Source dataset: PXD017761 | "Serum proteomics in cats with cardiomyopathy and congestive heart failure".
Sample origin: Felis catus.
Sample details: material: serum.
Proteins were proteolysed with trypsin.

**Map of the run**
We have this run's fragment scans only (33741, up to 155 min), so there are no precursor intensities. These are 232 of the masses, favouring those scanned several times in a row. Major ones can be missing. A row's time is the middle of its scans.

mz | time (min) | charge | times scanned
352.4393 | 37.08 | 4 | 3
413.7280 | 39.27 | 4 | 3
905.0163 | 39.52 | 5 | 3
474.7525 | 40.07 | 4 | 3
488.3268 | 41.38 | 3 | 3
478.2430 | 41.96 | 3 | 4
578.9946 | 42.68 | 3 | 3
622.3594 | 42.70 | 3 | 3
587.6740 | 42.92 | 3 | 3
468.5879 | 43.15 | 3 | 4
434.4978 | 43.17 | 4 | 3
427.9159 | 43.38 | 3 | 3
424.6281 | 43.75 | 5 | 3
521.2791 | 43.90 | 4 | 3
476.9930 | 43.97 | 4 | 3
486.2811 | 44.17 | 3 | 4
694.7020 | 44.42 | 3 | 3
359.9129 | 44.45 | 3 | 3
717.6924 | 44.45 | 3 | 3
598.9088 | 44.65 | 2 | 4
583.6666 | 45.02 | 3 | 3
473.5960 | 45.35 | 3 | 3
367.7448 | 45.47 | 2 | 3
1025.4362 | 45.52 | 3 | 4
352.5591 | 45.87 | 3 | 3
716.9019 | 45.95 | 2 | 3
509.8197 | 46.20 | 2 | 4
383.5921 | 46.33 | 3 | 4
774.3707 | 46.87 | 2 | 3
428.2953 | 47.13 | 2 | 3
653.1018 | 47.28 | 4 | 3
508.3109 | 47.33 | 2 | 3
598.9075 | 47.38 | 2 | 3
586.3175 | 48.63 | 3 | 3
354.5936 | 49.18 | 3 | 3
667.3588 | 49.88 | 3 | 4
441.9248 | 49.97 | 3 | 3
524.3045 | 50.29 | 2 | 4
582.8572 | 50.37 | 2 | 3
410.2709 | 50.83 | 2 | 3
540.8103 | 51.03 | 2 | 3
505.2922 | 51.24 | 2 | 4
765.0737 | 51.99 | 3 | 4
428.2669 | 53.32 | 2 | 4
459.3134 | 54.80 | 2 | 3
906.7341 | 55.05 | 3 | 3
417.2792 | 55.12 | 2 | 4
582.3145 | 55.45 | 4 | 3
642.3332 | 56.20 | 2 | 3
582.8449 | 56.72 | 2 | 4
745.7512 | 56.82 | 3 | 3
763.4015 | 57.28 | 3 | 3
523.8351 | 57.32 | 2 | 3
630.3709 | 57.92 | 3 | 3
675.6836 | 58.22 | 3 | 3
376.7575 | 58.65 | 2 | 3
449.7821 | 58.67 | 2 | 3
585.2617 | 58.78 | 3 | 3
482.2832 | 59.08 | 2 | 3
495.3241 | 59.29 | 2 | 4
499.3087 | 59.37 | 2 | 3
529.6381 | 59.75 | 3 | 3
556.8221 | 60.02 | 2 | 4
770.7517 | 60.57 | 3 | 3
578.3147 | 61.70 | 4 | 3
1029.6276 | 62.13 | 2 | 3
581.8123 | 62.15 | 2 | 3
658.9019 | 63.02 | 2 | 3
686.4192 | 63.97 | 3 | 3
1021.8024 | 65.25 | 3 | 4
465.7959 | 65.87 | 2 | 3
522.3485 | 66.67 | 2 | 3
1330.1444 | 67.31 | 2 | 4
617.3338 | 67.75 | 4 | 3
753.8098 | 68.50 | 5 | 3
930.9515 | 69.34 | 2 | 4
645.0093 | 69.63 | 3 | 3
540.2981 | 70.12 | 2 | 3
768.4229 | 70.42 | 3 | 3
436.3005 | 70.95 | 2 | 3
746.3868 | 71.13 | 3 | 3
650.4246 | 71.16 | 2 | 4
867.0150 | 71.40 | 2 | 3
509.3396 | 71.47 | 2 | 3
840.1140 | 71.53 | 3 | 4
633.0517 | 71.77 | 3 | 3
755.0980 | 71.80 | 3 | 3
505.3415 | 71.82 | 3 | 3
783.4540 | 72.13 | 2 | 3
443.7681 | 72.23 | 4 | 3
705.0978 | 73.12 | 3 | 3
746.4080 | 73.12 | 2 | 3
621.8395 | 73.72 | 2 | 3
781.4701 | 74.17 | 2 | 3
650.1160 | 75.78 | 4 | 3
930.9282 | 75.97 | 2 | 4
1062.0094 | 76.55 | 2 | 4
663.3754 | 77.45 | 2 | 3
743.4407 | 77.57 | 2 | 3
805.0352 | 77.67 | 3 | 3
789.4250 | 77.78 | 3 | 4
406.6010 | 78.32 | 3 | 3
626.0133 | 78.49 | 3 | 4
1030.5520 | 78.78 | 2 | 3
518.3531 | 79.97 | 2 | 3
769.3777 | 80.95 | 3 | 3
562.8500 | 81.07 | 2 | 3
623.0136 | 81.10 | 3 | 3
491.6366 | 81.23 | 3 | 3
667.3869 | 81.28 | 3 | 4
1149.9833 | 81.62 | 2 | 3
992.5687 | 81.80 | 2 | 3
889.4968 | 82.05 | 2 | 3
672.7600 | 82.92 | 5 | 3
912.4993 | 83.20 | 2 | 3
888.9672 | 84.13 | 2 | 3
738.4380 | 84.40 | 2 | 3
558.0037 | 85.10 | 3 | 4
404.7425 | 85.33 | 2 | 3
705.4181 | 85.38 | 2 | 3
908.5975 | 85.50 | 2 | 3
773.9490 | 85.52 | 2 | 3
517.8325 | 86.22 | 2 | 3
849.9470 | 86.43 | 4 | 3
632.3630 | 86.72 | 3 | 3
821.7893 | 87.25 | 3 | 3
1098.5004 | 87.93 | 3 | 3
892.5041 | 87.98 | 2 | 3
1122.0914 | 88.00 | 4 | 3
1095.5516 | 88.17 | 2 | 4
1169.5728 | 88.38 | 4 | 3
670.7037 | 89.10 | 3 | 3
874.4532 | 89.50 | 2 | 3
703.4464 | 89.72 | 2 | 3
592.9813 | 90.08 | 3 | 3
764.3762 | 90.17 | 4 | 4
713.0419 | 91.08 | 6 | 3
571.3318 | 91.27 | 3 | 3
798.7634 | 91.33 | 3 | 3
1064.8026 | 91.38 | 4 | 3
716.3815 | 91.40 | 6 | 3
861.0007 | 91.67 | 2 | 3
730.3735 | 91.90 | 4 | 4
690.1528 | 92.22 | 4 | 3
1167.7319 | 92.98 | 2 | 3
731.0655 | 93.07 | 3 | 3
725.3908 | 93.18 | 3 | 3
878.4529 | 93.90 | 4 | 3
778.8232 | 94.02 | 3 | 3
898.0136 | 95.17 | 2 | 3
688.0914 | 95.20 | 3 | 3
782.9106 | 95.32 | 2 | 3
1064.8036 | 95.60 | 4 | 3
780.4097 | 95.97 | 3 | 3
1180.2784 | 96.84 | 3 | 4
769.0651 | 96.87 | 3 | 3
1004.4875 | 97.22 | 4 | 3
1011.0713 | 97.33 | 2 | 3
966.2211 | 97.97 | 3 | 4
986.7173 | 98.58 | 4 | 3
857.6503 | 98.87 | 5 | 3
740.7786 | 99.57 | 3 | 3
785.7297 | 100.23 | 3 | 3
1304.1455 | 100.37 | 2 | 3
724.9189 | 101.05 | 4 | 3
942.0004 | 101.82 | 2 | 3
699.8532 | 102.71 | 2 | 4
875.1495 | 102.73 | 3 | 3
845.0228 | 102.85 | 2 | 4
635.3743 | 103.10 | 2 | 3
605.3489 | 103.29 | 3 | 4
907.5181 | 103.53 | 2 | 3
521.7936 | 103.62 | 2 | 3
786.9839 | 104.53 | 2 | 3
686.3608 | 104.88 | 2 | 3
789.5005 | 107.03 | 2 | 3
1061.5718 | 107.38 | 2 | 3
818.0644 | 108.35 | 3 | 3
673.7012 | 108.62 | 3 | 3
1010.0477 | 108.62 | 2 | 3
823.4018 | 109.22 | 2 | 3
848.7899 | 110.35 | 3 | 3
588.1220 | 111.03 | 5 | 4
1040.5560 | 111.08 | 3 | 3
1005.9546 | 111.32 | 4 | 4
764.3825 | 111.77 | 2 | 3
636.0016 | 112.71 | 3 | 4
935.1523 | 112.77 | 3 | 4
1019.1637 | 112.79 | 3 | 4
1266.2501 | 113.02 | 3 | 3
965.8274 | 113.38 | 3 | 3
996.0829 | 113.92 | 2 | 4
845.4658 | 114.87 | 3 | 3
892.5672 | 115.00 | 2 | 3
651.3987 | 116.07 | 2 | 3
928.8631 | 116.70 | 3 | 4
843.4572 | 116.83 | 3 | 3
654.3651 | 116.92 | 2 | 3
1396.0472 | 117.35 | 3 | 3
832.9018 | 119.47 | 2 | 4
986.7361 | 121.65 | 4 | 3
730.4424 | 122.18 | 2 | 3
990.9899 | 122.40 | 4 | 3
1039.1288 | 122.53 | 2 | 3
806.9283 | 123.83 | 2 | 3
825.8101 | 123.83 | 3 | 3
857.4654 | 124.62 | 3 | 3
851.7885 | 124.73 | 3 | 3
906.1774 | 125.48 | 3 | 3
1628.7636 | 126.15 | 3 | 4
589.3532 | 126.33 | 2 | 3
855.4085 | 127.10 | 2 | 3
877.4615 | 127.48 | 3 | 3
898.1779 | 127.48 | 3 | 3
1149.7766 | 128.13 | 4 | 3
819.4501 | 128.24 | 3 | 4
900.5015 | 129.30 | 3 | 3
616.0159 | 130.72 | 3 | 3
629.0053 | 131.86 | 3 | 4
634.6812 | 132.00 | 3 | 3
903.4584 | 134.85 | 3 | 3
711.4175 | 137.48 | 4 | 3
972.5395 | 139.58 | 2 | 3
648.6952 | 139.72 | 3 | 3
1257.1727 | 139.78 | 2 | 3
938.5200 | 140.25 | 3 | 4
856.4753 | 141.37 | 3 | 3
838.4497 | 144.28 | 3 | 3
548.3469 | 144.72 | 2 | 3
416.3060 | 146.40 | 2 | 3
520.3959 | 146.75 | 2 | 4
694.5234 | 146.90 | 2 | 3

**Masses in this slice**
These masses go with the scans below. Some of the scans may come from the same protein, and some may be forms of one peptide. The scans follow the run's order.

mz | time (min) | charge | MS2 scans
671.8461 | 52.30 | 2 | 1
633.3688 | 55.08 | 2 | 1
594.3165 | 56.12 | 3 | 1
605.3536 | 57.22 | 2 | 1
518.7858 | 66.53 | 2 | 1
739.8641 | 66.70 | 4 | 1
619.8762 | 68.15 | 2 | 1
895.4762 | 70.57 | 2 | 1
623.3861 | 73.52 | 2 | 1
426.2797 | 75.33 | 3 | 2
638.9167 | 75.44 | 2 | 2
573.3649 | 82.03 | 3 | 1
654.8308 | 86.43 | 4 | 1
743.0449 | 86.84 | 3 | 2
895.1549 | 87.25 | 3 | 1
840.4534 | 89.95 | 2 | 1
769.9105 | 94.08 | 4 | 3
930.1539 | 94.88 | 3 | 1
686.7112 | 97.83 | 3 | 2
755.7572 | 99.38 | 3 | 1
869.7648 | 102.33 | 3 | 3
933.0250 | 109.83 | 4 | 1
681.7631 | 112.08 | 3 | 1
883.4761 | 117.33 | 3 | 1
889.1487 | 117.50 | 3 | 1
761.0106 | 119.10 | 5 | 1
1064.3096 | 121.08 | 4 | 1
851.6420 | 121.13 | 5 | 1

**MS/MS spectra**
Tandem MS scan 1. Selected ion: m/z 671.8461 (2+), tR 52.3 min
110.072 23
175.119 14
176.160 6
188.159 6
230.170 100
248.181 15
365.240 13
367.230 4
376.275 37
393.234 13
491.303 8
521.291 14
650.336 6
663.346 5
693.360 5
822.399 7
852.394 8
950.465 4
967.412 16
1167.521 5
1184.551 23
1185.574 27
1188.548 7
Sequence: (+229.16)-YQESDDK(+229.16), 99%
Peak identities: whole tag (230.170) | a1 (365.240) | y1 (376.275) | b1 (393.234) | y2 (491.303) | b2 (521.291) | b3 (650.336) | y4 (693.360) | y5 (822.399) | b5 (852.394) | y6 (950.465) | b6 (967.412)

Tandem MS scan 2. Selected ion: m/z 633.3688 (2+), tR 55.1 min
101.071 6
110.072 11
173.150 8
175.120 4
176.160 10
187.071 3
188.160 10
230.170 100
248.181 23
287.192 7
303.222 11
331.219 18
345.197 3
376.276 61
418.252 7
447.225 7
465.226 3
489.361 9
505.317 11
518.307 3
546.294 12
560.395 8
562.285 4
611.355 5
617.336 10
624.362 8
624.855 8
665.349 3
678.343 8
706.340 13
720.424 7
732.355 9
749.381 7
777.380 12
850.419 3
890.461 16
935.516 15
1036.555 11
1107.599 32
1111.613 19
Sequence: (+229.16)-TSQC(+57.02)ALK(+229.16), 99%
Peak identities: Imm-Q (101.071) | whole tag (230.170) | a1 (303.222) | b1 (331.219) | y1 (376.276) | b2 (418.252) | y2 (489.361) | a3 (518.307) | y3 (560.395) | precursor-H2O^2 (624.362) | precursor-NH3^2 (624.855) | a4 (678.343) | b4 (706.340) | y4 (720.424) | a5 (749.381) | b5 (777.380) | b6 (890.461) | y6 (935.516)

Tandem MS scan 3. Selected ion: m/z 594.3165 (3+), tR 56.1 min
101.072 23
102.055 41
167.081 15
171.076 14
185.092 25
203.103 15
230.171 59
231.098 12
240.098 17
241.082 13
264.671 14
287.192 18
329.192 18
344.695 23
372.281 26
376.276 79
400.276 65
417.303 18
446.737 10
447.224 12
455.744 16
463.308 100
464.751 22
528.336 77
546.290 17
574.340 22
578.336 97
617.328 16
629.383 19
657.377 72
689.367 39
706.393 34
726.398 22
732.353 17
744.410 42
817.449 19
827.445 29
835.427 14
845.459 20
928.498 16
Sequence: (+229.16)-GIQESTTEQN(+0.98)SK(+229.16), 99%
Peak identities: Imm-Q (101.072) | Imm-E (102.055) | int(TT-H2O) (185.092) | int(TT) (203.103) | whole tag (230.171) | int(TE) (231.098) | b1 (287.192) | y4-H2O^2 (344.695) | a2 (372.281) | y1 (376.276) | b2 (400.276) | y2 (463.308) | b3 (528.336) | y3 (578.336) | a4 (629.383) | b4 (657.377) | y4-NH3 (689.367) | y4 (706.393) | b5-H2O (726.398) | b5 (744.410) | b6-H2O (827.445) | b6 (845.459) | b7-H2O (928.498)

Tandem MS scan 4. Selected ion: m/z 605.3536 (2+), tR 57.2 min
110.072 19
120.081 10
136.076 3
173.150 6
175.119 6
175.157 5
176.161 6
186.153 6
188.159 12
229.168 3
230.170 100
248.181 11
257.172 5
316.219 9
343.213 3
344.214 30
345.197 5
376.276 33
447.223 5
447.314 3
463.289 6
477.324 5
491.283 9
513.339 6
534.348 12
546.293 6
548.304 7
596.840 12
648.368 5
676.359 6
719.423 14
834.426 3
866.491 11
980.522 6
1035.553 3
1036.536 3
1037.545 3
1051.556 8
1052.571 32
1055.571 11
Sequence: (+229.16)-NFGQGTK(+229.16), 99%
Peak identities: Imm-F (120.081) | whole tag (230.170) | a1 (316.219) | b1 (344.214) | y1 (376.276) | a2 (463.289) | y2 (477.324) | b2 (491.283) | y3 (534.348) | b3 (548.304) | precursor-NH3^2 (596.840) | a4 (648.368) | b4 (676.359) | y5 (719.423) | b6 (834.426) | y6 (866.491)

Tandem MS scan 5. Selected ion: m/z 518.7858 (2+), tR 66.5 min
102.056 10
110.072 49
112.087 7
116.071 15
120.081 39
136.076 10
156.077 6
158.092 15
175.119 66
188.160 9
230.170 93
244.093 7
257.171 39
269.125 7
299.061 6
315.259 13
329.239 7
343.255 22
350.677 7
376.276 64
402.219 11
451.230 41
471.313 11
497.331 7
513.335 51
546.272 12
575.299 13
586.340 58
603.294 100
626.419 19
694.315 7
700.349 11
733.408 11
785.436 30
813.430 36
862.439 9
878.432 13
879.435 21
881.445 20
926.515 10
Sequence: no peptide assigned

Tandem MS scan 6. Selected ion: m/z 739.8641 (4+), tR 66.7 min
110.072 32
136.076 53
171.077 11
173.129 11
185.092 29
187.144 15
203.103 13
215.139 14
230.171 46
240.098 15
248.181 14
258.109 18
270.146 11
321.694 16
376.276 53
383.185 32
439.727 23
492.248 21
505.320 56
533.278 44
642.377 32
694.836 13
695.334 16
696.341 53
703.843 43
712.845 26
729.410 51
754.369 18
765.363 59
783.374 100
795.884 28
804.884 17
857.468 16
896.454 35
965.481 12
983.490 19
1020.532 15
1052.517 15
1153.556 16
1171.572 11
Sequence: (+229.16)-DSTYSLSSTLTM(+15.99)SSTEYQSHEK(+229.16), 90%
Peak identities: Imm-H (110.072) | Imm-Y (136.076) | int(TL-CO) (187.144) | int(TL) (215.139) | whole tag (230.171) | y3^2 (321.694) | y1 (376.276) | y2 (505.320) | b3 (533.278) | y3 (642.377) | b4 (696.341) | y10-H2O^2 (703.843) | y10^2 (712.845) | y4 (729.410) | y18^3 (754.369) | b5-H2O (765.363) | b5 (783.374) | y5 (857.468) | b6 (896.454) | b7-H2O (965.481) | b7 (983.490) | y6 (1020.532) | b8-H2O (1052.517) | b9-H2O (1153.556) | b9 (1171.572)

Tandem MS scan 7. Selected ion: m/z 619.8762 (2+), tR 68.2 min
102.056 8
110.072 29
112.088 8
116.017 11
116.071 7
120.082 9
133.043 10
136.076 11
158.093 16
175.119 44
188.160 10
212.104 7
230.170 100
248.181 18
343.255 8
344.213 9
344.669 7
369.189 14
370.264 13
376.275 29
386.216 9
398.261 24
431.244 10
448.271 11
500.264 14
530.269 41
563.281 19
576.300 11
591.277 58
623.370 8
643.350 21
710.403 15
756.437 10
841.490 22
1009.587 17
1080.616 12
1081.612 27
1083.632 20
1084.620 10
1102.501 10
Sequence: unidentified
Seems to contain ions of: (+229.16)-NSC(+57.02)PPTSELLGSPNR, charge 3, m/z 619.98; its peaks: y1 (175.119) | y3 (386.216) | b2 (431.244) | y5 (530.269) | b3 (591.277) | y6 (643.350) | y7 (756.437) | b8 (1102.501)

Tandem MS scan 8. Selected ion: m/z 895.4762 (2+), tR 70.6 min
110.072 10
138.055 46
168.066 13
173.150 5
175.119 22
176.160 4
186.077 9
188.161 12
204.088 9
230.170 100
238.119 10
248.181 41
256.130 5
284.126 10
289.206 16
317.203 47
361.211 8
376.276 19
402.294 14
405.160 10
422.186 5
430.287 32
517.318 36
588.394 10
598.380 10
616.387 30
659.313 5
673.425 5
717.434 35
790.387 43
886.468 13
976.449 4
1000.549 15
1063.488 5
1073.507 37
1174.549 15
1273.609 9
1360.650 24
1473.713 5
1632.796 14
Sequence: (+229.16)-SLSVTPGEPASISC(+57.02)R, 99%
Peak identities: y1 (175.119) | whole tag (230.170) | int(TPG-H2O) (238.119) | int(TPG) (256.130) | int(PGE) (284.126) | a1 (289.206) | b1 (317.203) | a2 (402.294) | y3-NH3 (405.160) | y3 (422.186) | b2 (430.287) | b3 (517.318) | a4 (588.394) | b4-H2O (598.380) | b4 (616.387) | b5 (717.434) | y7 (790.387) | precursor-H2O^2 (886.468) | y9 (976.449) | b8 (1000.549) | y10 (1073.507) | y11 (1174.549) | y12 (1273.609) | y13 (1360.650)

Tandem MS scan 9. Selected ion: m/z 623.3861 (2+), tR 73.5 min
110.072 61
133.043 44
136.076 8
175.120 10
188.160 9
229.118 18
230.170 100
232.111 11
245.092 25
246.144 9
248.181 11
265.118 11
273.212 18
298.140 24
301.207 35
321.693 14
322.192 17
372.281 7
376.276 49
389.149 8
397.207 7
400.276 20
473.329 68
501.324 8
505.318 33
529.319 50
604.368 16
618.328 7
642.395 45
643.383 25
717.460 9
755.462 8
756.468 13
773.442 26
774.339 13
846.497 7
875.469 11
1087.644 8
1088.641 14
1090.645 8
Sequence: (+229.16)-AVEIMPK(+229.16), 99%
Peak identities: int(VE) (229.118) | whole tag (230.170) | a1 (273.212) | b1 (301.207) | a2 (372.281) | y1 (376.276) | b2 (400.276) | y2 (473.329) | a3 (501.324) | b3 (529.319) | y3 (604.368) | y4 (717.460) | b5 (773.442) | y5 (846.497)

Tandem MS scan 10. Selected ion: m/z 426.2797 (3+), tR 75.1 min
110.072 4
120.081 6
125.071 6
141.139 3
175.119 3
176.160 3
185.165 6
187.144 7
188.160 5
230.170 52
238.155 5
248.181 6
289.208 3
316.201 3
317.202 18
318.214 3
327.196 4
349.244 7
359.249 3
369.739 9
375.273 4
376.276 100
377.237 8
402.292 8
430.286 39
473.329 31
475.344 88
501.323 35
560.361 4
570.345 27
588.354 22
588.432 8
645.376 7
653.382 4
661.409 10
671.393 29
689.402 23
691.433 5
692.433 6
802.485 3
Sequence: (+229.16)-SLASTLVK(+229.16), 99%
Peak identities: whole tag (230.170) | a1 (289.208) | b1 (317.202) | y1-NH3 (359.249) | y1 (376.276) | a2 (402.292) | b2 (430.286) | a3 (473.329) | y2 (475.344) | b3 (501.323) | a4 (560.361) | b4-H2O (570.345) | b4 (588.354) | y3 (588.432) | a5 (661.409) | b5-H2O (671.393) | b5 (689.402) | b6 (802.485)

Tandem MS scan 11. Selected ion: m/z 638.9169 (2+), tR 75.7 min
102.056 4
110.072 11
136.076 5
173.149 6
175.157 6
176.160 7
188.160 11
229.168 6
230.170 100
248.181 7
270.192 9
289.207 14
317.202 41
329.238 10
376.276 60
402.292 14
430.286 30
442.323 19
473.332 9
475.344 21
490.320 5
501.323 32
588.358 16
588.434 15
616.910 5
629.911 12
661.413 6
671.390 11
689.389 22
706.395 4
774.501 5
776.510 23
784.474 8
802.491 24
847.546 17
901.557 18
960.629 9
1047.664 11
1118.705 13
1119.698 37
The same neutral mass as scan 10, at another charge. The peaks in common include that scan's b1, b2, b3, b4, b6, y1, y2 and y3.
Sequence: (+229.16)-SLASTLVK(+229.16), 99%
Peak identities: whole tag (230.170) | a1 (289.207) | b1 (317.202) | y1 (376.276) | a2 (402.292) | b2 (430.286) | a3 (473.332) | y2 (475.344) | b3 (501.323) | b4 (588.358) | y3 (588.434) | precursor-H2O^2 (629.911) | b5-H2O (671.390) | y5 (776.510) | b6-H2O (784.474) | b6 (802.491) | y6 (847.546) | b7 (901.557) | y7 (960.629)

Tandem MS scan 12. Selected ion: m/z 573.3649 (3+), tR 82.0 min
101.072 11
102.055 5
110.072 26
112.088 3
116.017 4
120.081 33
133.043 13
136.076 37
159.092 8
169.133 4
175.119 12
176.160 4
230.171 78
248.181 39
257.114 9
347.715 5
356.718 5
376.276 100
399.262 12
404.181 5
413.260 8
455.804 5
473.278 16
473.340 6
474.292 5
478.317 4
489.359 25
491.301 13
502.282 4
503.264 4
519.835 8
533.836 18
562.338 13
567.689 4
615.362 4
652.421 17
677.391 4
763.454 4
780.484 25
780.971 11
Sequence: (+229.16)-GRPATILQYLK(+229.16), 99%
Peak identities: Imm-Q (101.072) | Imm-R-NH3 (112.088) | Imm-Y (136.076) | whole tag (230.171) | b5-H2O^2 (347.715) | b5^2 (356.718) | y1 (376.276) | int(ATIL) (399.262) | b6^2 (413.260) | y2 (489.359) | b8^2 (533.836) | precursor-NH3^3 (567.689) | b9^2 (615.362) | y3 (652.421) | y4-NH3 (763.454) | y4 (780.484)

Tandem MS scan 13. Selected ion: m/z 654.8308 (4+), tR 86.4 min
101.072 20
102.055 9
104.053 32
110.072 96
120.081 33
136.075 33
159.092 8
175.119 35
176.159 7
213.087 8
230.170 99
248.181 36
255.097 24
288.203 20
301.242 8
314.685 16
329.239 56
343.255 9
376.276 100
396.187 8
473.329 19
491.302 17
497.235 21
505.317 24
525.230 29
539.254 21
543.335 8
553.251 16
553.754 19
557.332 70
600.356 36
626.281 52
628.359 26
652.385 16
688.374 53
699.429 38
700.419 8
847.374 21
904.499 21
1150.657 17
Sequence: (+229.16)-VPMMLQDTEDHWYLHDK(+229.16), 90%
Peak identities: Imm-Q (101.072) | Imm-E (102.055) | Imm-M (104.053) | Imm-H (110.072) | Imm-Y (136.075) | Imm-W (159.092) | whole tag (230.170) | a1 (301.242) | y3^2 (314.685) | b1 (329.239) | y1 (376.276) | y2 (491.302) | b3 (557.332) | y3 (628.359) | b4 (688.374)

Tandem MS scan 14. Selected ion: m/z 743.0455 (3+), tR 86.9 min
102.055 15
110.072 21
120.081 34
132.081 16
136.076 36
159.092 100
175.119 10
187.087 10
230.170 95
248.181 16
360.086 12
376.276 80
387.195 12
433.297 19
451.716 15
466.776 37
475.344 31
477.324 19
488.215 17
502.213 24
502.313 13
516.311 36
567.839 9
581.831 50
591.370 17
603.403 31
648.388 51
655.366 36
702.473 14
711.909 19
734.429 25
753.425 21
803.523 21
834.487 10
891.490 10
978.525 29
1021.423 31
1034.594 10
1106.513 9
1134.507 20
Sequence: (+229.16)-SCAAAGTECLISGWGNTK(+229.16), 80%
Peak identities: Imm-E (102.055) | Imm-W (159.092) | whole tag (230.170) | y1 (376.276) | y2 (477.324) | y3 (591.370) | y4 (648.388) | y6 (891.490) | y7 (978.525)

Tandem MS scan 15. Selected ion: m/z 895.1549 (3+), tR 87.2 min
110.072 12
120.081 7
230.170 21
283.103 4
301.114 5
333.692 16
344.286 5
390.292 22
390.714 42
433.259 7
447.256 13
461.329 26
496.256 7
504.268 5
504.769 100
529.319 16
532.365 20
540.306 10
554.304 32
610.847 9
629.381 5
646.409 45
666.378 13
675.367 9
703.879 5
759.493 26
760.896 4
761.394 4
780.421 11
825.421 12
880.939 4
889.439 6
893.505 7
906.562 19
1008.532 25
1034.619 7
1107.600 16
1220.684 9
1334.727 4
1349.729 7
Sequence: unknown

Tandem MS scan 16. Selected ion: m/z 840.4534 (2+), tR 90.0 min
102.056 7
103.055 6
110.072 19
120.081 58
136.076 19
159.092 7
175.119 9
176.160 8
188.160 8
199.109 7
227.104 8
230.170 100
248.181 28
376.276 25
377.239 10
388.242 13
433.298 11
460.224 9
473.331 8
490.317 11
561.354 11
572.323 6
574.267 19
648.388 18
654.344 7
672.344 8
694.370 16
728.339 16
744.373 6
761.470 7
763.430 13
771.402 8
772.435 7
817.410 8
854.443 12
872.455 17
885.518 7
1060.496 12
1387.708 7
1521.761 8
Sequence: (+229.16)-FGYGYVSGWGK(+229.16) as its M+1 isotope, 99%
Peak identities: Imm-F (120.081) | Imm-Y (136.076) | Imm-W (159.092) | whole tag (230.170) | y1 (376.276) | b1 (377.239) | y2 (433.298) | b4 (654.344) | y5 (763.430) | b5 (817.410)

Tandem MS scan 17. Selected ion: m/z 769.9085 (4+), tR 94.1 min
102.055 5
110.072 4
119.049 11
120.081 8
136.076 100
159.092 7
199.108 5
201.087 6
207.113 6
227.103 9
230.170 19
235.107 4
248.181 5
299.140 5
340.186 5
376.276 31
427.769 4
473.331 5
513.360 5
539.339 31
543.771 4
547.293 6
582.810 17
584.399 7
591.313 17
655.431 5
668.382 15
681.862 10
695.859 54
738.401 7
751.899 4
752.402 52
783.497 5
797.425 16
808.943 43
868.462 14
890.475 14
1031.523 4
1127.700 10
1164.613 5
Sequence: unidentified

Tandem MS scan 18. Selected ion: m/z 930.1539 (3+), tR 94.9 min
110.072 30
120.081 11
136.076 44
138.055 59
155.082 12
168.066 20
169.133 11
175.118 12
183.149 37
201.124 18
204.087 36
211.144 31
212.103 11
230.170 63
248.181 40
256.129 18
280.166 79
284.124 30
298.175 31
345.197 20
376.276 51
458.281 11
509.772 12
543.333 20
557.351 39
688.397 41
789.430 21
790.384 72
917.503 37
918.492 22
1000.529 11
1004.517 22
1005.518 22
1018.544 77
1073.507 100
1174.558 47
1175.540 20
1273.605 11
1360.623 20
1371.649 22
Against scan 8, the neutral mass is about 998.50 Da heavier. Recurring here: scan 8's y1, y7, y10, y11 and y12.
Sequence: (+229.16)-DIVMTQTPLSLSVTPGEPASISC(+57.02)R, 99%
Peak identities: y1 (175.118) | whole tag (230.170) | int(TPG) (256.129) | int(PLS-H2O) (280.166) | int(PGE) (284.124) | int(PLS) (298.175) | b1 (345.197) | b2 (458.281) | b3 (557.351) | b4 (688.397) | b5 (789.430) | y7 (790.384) | b6 (917.503) | y19^2 (1000.529) | b7 (1018.544) | y10 (1073.507) | y11 (1174.558) | y12 (1273.605)

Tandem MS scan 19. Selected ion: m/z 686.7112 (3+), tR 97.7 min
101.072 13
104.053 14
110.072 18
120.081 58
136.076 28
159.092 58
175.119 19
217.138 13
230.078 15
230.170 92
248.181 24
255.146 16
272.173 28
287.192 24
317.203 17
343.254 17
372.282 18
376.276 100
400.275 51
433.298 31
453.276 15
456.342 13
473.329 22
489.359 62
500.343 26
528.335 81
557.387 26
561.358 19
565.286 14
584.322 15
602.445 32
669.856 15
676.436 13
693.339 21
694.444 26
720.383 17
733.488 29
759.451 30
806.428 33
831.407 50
Sequence: (+229.16)-SPSQSDINQIVQFLPR, 90%
Peak identities: Imm-Q (101.072) | Imm-F (120.081) | y1 (175.119) | whole tag (230.170) | y2-NH3 (255.146) | y2 (272.173) | b1 (317.203) | y6 (759.451) | b6 (831.407)

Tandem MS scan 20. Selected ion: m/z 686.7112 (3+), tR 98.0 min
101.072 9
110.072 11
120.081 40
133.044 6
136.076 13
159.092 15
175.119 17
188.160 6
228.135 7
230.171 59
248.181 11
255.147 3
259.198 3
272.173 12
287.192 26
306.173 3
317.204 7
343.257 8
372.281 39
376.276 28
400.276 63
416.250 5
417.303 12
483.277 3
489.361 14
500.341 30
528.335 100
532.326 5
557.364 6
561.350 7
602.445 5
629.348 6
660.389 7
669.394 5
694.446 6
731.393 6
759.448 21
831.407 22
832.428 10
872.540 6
Same precursor as scan 19 and at about the same time. The peaks in common include that scan's b1, b6, y1, y2 and y6.
Sequence: (+229.16)-SPSQSDINQIVQFLPR, 99%
Peak identities: Imm-Q (101.072) | Imm-F (120.081) | y1 (175.119) | whole tag (230.171) | y2-NH3 (255.147) | y2 (272.173) | b1 (317.204) | b3-H2O (483.277) | y4 (532.326) | b4 (629.348) | y5 (660.389) | y6 (759.448) | b6 (831.407) | y7 (872.540)

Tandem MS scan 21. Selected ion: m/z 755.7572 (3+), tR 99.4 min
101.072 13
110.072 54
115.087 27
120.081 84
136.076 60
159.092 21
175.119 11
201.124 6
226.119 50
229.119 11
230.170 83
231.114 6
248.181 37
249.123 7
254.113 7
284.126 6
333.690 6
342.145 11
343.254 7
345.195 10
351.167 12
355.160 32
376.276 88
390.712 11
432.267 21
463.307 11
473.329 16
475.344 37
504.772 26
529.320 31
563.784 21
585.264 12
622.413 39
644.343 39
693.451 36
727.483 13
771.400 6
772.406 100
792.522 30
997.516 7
Sequence: (+229.16)-DAIDQPQEFTVVAFVK(+229.16), 99%
Peak identities: Imm-Q (101.072) | Imm-F (120.081) | int(TV) (201.124) | int(QP) (226.119) | int(ID) (229.119) | whole tag (230.170) | int(FT-H2O) (231.114) | int(FT) (249.123) | b1 (345.195) | int(PQE) (355.160) | y1 (376.276) | y2 (475.344) | b3 (529.320) | y3 (622.413) | b4 (644.343) | y4 (693.451) | b5 (772.406) | y5 (792.522) | b7 (997.516)

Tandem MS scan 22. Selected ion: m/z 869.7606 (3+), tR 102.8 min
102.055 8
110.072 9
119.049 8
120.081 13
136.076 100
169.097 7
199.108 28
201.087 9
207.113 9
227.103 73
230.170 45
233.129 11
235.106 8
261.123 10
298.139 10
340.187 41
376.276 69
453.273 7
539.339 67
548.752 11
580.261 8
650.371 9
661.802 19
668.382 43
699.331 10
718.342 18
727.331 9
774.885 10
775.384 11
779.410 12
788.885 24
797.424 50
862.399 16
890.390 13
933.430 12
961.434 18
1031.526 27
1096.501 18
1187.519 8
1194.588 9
Sequence: no confident match

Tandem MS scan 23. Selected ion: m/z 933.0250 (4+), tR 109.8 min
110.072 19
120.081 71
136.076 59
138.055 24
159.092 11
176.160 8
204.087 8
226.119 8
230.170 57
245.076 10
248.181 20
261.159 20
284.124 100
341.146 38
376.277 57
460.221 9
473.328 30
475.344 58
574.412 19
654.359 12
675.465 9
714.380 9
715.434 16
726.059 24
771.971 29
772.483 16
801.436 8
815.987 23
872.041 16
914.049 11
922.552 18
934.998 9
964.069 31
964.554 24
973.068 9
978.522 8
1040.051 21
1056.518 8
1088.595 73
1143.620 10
Sequence: (+229.16)-ALWEK(+229.16)PFVLSLTTPQDFYVDENTVVK(+229.16) as its M+2 isotope, 85%
Peak identities: Imm-F (120.081) | Imm-Y (136.076) | Imm-W (159.092) | int(PQ) (226.119) | whole tag (230.170) | int(DE) (245.076) | int(PQD) (341.146) | y1 (376.277) | y2 (475.344) | y3 (574.412) | y4 (675.465) | b8^2 (715.434) | b9^2 (771.971) | y5-NH3 (772.483) | b11^2 (872.041) | b12-NH3^2 (914.049) | b12^2 (922.552) | b13-H2O^2 (964.069) | b13-NH3^2 (964.554) | b13^2 (973.068)

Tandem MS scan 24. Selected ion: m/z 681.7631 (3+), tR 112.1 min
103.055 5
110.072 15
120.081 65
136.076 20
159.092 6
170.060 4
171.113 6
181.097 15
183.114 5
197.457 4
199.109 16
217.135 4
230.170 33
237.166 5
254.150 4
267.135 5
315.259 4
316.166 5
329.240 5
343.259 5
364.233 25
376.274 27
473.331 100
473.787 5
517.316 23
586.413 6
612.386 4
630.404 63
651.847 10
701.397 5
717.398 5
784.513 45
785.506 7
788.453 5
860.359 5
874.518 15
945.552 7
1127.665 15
Sequence: (+229.16)-LSSLPFALSIPTLPK(+229.16) as its M+1 isotope, 99%
Peak identities: Imm-F (120.081) | int(PT-CO) (171.113) | int(PT-H2O) (181.097) | int(PT) (199.109) | whole tag (230.170) | y2^2 (237.166) | a1 (315.259) | int(PFA) (316.166) | b1 (343.259) | y1 (376.274) | y2 (473.331) | b3 (517.316) | y3 (586.413) | b4-H2O (612.386) | b4 (630.404) | y5 (784.513) | b6 (874.518) | b7 (945.552) | b9-H2O (1127.665)

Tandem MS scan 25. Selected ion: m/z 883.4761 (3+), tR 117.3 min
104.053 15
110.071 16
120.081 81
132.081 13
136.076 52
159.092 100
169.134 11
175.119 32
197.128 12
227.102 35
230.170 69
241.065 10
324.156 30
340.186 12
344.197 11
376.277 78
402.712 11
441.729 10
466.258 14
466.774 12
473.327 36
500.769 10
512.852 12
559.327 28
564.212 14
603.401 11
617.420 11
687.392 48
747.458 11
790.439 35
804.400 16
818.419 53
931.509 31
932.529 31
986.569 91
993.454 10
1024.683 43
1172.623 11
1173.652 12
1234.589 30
Sequence: (+229.16)-TIDQMLSSELQWPVPEIYLR as its M+1 isotope, 90%
Peak identities: Imm-M (104.053) | Imm-Y (136.076) | Imm-W (159.092) | int(PV-CO) (169.134) | y1 (175.119) | int(PV) (197.128) | int(PE) (227.102) | whole tag (230.170) | int(PEI) (340.186) | b3 (559.327) | b4 (687.392) | y6 (790.439) | b5 (818.419) | b6 (931.509) | y8 (986.569) | y9 (1172.623)

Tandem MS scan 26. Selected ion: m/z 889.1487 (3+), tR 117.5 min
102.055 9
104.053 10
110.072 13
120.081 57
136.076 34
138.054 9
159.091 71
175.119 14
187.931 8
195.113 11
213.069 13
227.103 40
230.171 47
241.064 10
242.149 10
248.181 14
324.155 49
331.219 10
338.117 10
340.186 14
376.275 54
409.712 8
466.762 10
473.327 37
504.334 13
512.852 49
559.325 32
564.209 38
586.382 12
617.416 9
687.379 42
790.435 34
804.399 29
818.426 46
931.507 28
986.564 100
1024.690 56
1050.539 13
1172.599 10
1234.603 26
Sequence: (+229.16)-TIDQMLSSELQW(+15.99)PVPEIYLR as its M+2 isotope, 40%
Peak identities: Imm-E (102.055) | Imm-M (104.053) | Imm-Y (136.076) | Imm-W (159.091) | y1 (175.119) | int(PE) (227.103) | whole tag (230.171) | int(LQ) (242.149) | b1 (331.219) | int(PEI) (340.186) | b3 (559.325) | b4 (687.379) | y6 (790.435) | b5 (818.426) | b6 (931.507) | y8 (986.564) | b9 (1234.603)

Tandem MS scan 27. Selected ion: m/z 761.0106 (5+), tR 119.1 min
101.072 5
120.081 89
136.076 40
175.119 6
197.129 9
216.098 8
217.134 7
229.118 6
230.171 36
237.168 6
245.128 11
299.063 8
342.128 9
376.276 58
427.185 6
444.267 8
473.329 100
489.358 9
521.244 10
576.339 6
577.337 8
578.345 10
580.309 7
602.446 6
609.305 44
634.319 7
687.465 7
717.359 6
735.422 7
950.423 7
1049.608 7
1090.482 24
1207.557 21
Sequence: (+229.16)-YSEPEDASVPFFEITIPASQLTVSQFTLPK(+229.16) as its M+1 isotope, 60%
Peak identities: Imm-Q (101.072) | Imm-F (120.081) | Imm-Y (136.076) | int(VP) (197.129) | int(SQ) (216.098) | int(PF-CO) (217.134) | whole tag (230.171) | y2^2 (237.168) | int(PF) (245.128) | int(PED) (342.128) | y1 (376.276) | y2 (473.329) | b3 (609.305) | int(PFFEI) (634.319) | y4 (687.465) | b6 (950.423) | y7 (1049.608) | b8-H2O (1090.482) | b9 (1207.557)

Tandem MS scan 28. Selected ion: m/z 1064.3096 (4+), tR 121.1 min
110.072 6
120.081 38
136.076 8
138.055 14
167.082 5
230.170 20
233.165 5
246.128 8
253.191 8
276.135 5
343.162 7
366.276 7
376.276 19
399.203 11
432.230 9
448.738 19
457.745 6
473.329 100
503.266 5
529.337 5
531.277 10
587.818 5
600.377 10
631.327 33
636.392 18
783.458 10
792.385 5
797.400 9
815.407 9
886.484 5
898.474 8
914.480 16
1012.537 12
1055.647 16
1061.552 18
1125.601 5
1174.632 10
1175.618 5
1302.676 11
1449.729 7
Sequence: (+229.16)-SDAQPSVFLFQPSLDELHTGSASIVC(+57.02)ILNDFYPK(+229.16), 90%
Peak identities: Imm-H (110.072) | Imm-F (120.081) | Imm-Y (136.076) | whole tag (230.170) | int(FQ) (276.135) | int(LND) (343.162) | y1 (376.276) | b2 (432.230) | y2 (473.329) | b3 (503.266) | b4 (631.327) | y3 (636.392) | y4 (783.458) | b6-H2O (797.400) | b6 (815.407) | a7 (886.484) | b7 (914.480) | y6 (1012.537) | b8 (1061.552) | y7 (1125.601) | b9 (1174.632) | y21-NH3^2 (1302.676)

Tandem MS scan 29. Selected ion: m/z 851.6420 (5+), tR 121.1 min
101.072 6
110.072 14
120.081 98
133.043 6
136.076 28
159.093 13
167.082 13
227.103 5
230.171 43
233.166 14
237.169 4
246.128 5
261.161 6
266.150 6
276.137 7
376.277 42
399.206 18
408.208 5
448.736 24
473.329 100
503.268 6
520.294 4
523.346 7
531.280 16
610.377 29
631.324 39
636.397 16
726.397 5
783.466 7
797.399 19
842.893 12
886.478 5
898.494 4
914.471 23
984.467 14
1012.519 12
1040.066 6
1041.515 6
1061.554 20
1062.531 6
The same neutral mass as scan 28, at another charge and at about the same time. Recurring here: scan 28's b4, b7, b8, y1, y2, y3, y4 and y6.
Sequence: (+229.16)-SDAQPSVFLFQPSLDELHTGSASIVC(+57.02)ILNDFYPK(+229.16), 90%
Peak identities: Imm-Q (101.072) | Imm-H (110.072) | Imm-F (120.081) | Imm-C(cam) (133.043) | Imm-Y (136.076) | whole tag (230.171) | int(FL-CO) (233.166) | y2^2 (237.169) | int(FL) (261.161) | int(FQ) (276.137) | y1 (376.277) | y2 (473.329) | b3 (503.268) | b4 (631.324) | y3 (636.397) | y4 (783.466) | b6-H2O (797.399) | y5 (898.494) | b7 (914.471) | y6 (1012.519) | b8 (1061.554)

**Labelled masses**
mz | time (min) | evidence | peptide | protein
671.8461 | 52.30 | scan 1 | (+229.16)-YQESDDK(+229.16) | APOB
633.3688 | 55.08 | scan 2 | (+229.16)-TSQC(+57.02)ALK(+229.16) | APOB
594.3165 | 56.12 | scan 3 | (+229.16)-GIQESTTEQN(+0.98)SK(+229.16) | Ig kappa chain (A0A291NH16)
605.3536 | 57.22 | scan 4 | (+229.16)-NFGQGTK(+229.16) | Ig kappa chain (A0A291NH16)
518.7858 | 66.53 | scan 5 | unassigned | -
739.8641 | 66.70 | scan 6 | (+229.16)-DSTYSLSSTLTM(+15.99)SSTEYQSHEK(+229.16) | Ig kappa chain (A0A291NH16)
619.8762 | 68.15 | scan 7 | unassigned | -
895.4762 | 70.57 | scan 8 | (+229.16)-SLSVTPGEPASISC(+57.02)R | Ig kappa chain (A0A291NH16)
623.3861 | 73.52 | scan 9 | (+229.16)-AVEIMPK(+229.16) | GSN
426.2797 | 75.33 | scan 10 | (+229.16)-SLASTLVK(+229.16) | Ig kappa chain (A0A291NH16)
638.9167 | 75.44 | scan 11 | (+229.16)-SLASTLVK(+229.16) | Ig kappa chain (A0A291NH16)
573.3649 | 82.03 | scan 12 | (+229.16)-GRPATILQYLK(+229.16) | F9
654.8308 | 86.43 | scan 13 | (+229.16)-VPMMLQDTEDHWYLHDK(+229.16) | SERPINA4
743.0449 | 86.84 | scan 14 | (+229.16)-SCAAAGTECLISGWGNTK(+229.16) (uncertain) | Trypsin (P00761) of Sus scrofa, a contaminant, if the peptide is right
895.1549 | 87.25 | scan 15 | unassigned | -
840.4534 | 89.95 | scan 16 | (+229.16)-FGYGYVSGWGK(+229.16) as its M+1 isotope | F9
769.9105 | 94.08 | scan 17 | unassigned | -
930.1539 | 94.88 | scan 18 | (+229.16)-DIVMTQTPLSLSVTPGEPASISC(+57.02)R | Ig kappa chain (A0A291NH16)
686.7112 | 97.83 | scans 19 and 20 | (+229.16)-SPSQSDINQIVQFLPR | APOB
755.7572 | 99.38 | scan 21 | (+229.16)-DAIDQPQEFTVVAFVK(+229.16) | APOB
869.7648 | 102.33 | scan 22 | unassigned | -
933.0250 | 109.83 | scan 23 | (+229.16)-ALWEK(+229.16)PFVLSLTTPQDFYVDENTVVK(+229.16) as its M+2 isotope | SERPINA4
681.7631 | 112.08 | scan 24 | (+229.16)-LSSLPFALSIPTLPK(+229.16) as its M+1 isotope | APOB
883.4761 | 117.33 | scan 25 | (+229.16)-TIDQMLSSELQWPVPEIYLR as its M+1 isotope | APOB
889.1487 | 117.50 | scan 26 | (+229.16)-TIDQMLSSELQW(+15.99)PVPEIYLR as its M+2 isotope (only a guess) | APOB, if the peptide is right
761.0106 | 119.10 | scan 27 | (+229.16)-YSEPEDASVPFFEITIPASQLTVSQFTLPK(+229.16) as its M+1 isotope (uncertain) | APOB, if the peptide is right
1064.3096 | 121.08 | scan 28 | (+229.16)-SDAQPSVFLFQPSLDELHTGSASIVC(+57.02)ILNDFYPK(+229.16) | Ig kappa chain (A0A291NH16)
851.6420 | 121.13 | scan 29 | (+229.16)-SDAQPSVFLFQPSLDELHTGSASIVC(+57.02)ILNDFYPK(+229.16) | Ig kappa chain (A0A291NH16)

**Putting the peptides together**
- Scans 1, 2, 19, 20, 21, 24 and 25: 6 peptides of Vitellogenin domain-containing protein (APOB, A0ABI7X5H2). These scans cover residues 89-95, 563-578, 2039-2054, 2670-2689, 3644-3658 and 3915-3921 of its 4441 residues. Scans 26 and 27 may belong here too.
- Scans 3, 4, 6, 8, 10, 11, 18, 28 and 29: 7 peptides of Ig kappa chain (A0A291NH16). These scans cover residues 21-44, 122-128, 134-167, 183-216 and 225-232 of its 242 residues.
- Scans 12 and 16: 2 peptides of Coagulation factor IX (F9, Q6SA95). These scans cover residues 353-363 and 368-378 of its 466 residues.
- Scans 13 and 23: 2 peptides of Serpin domain-containing protein (SERPINA4, A0ABI7Y395). These scans cover residues 243-285 of its 453 residues.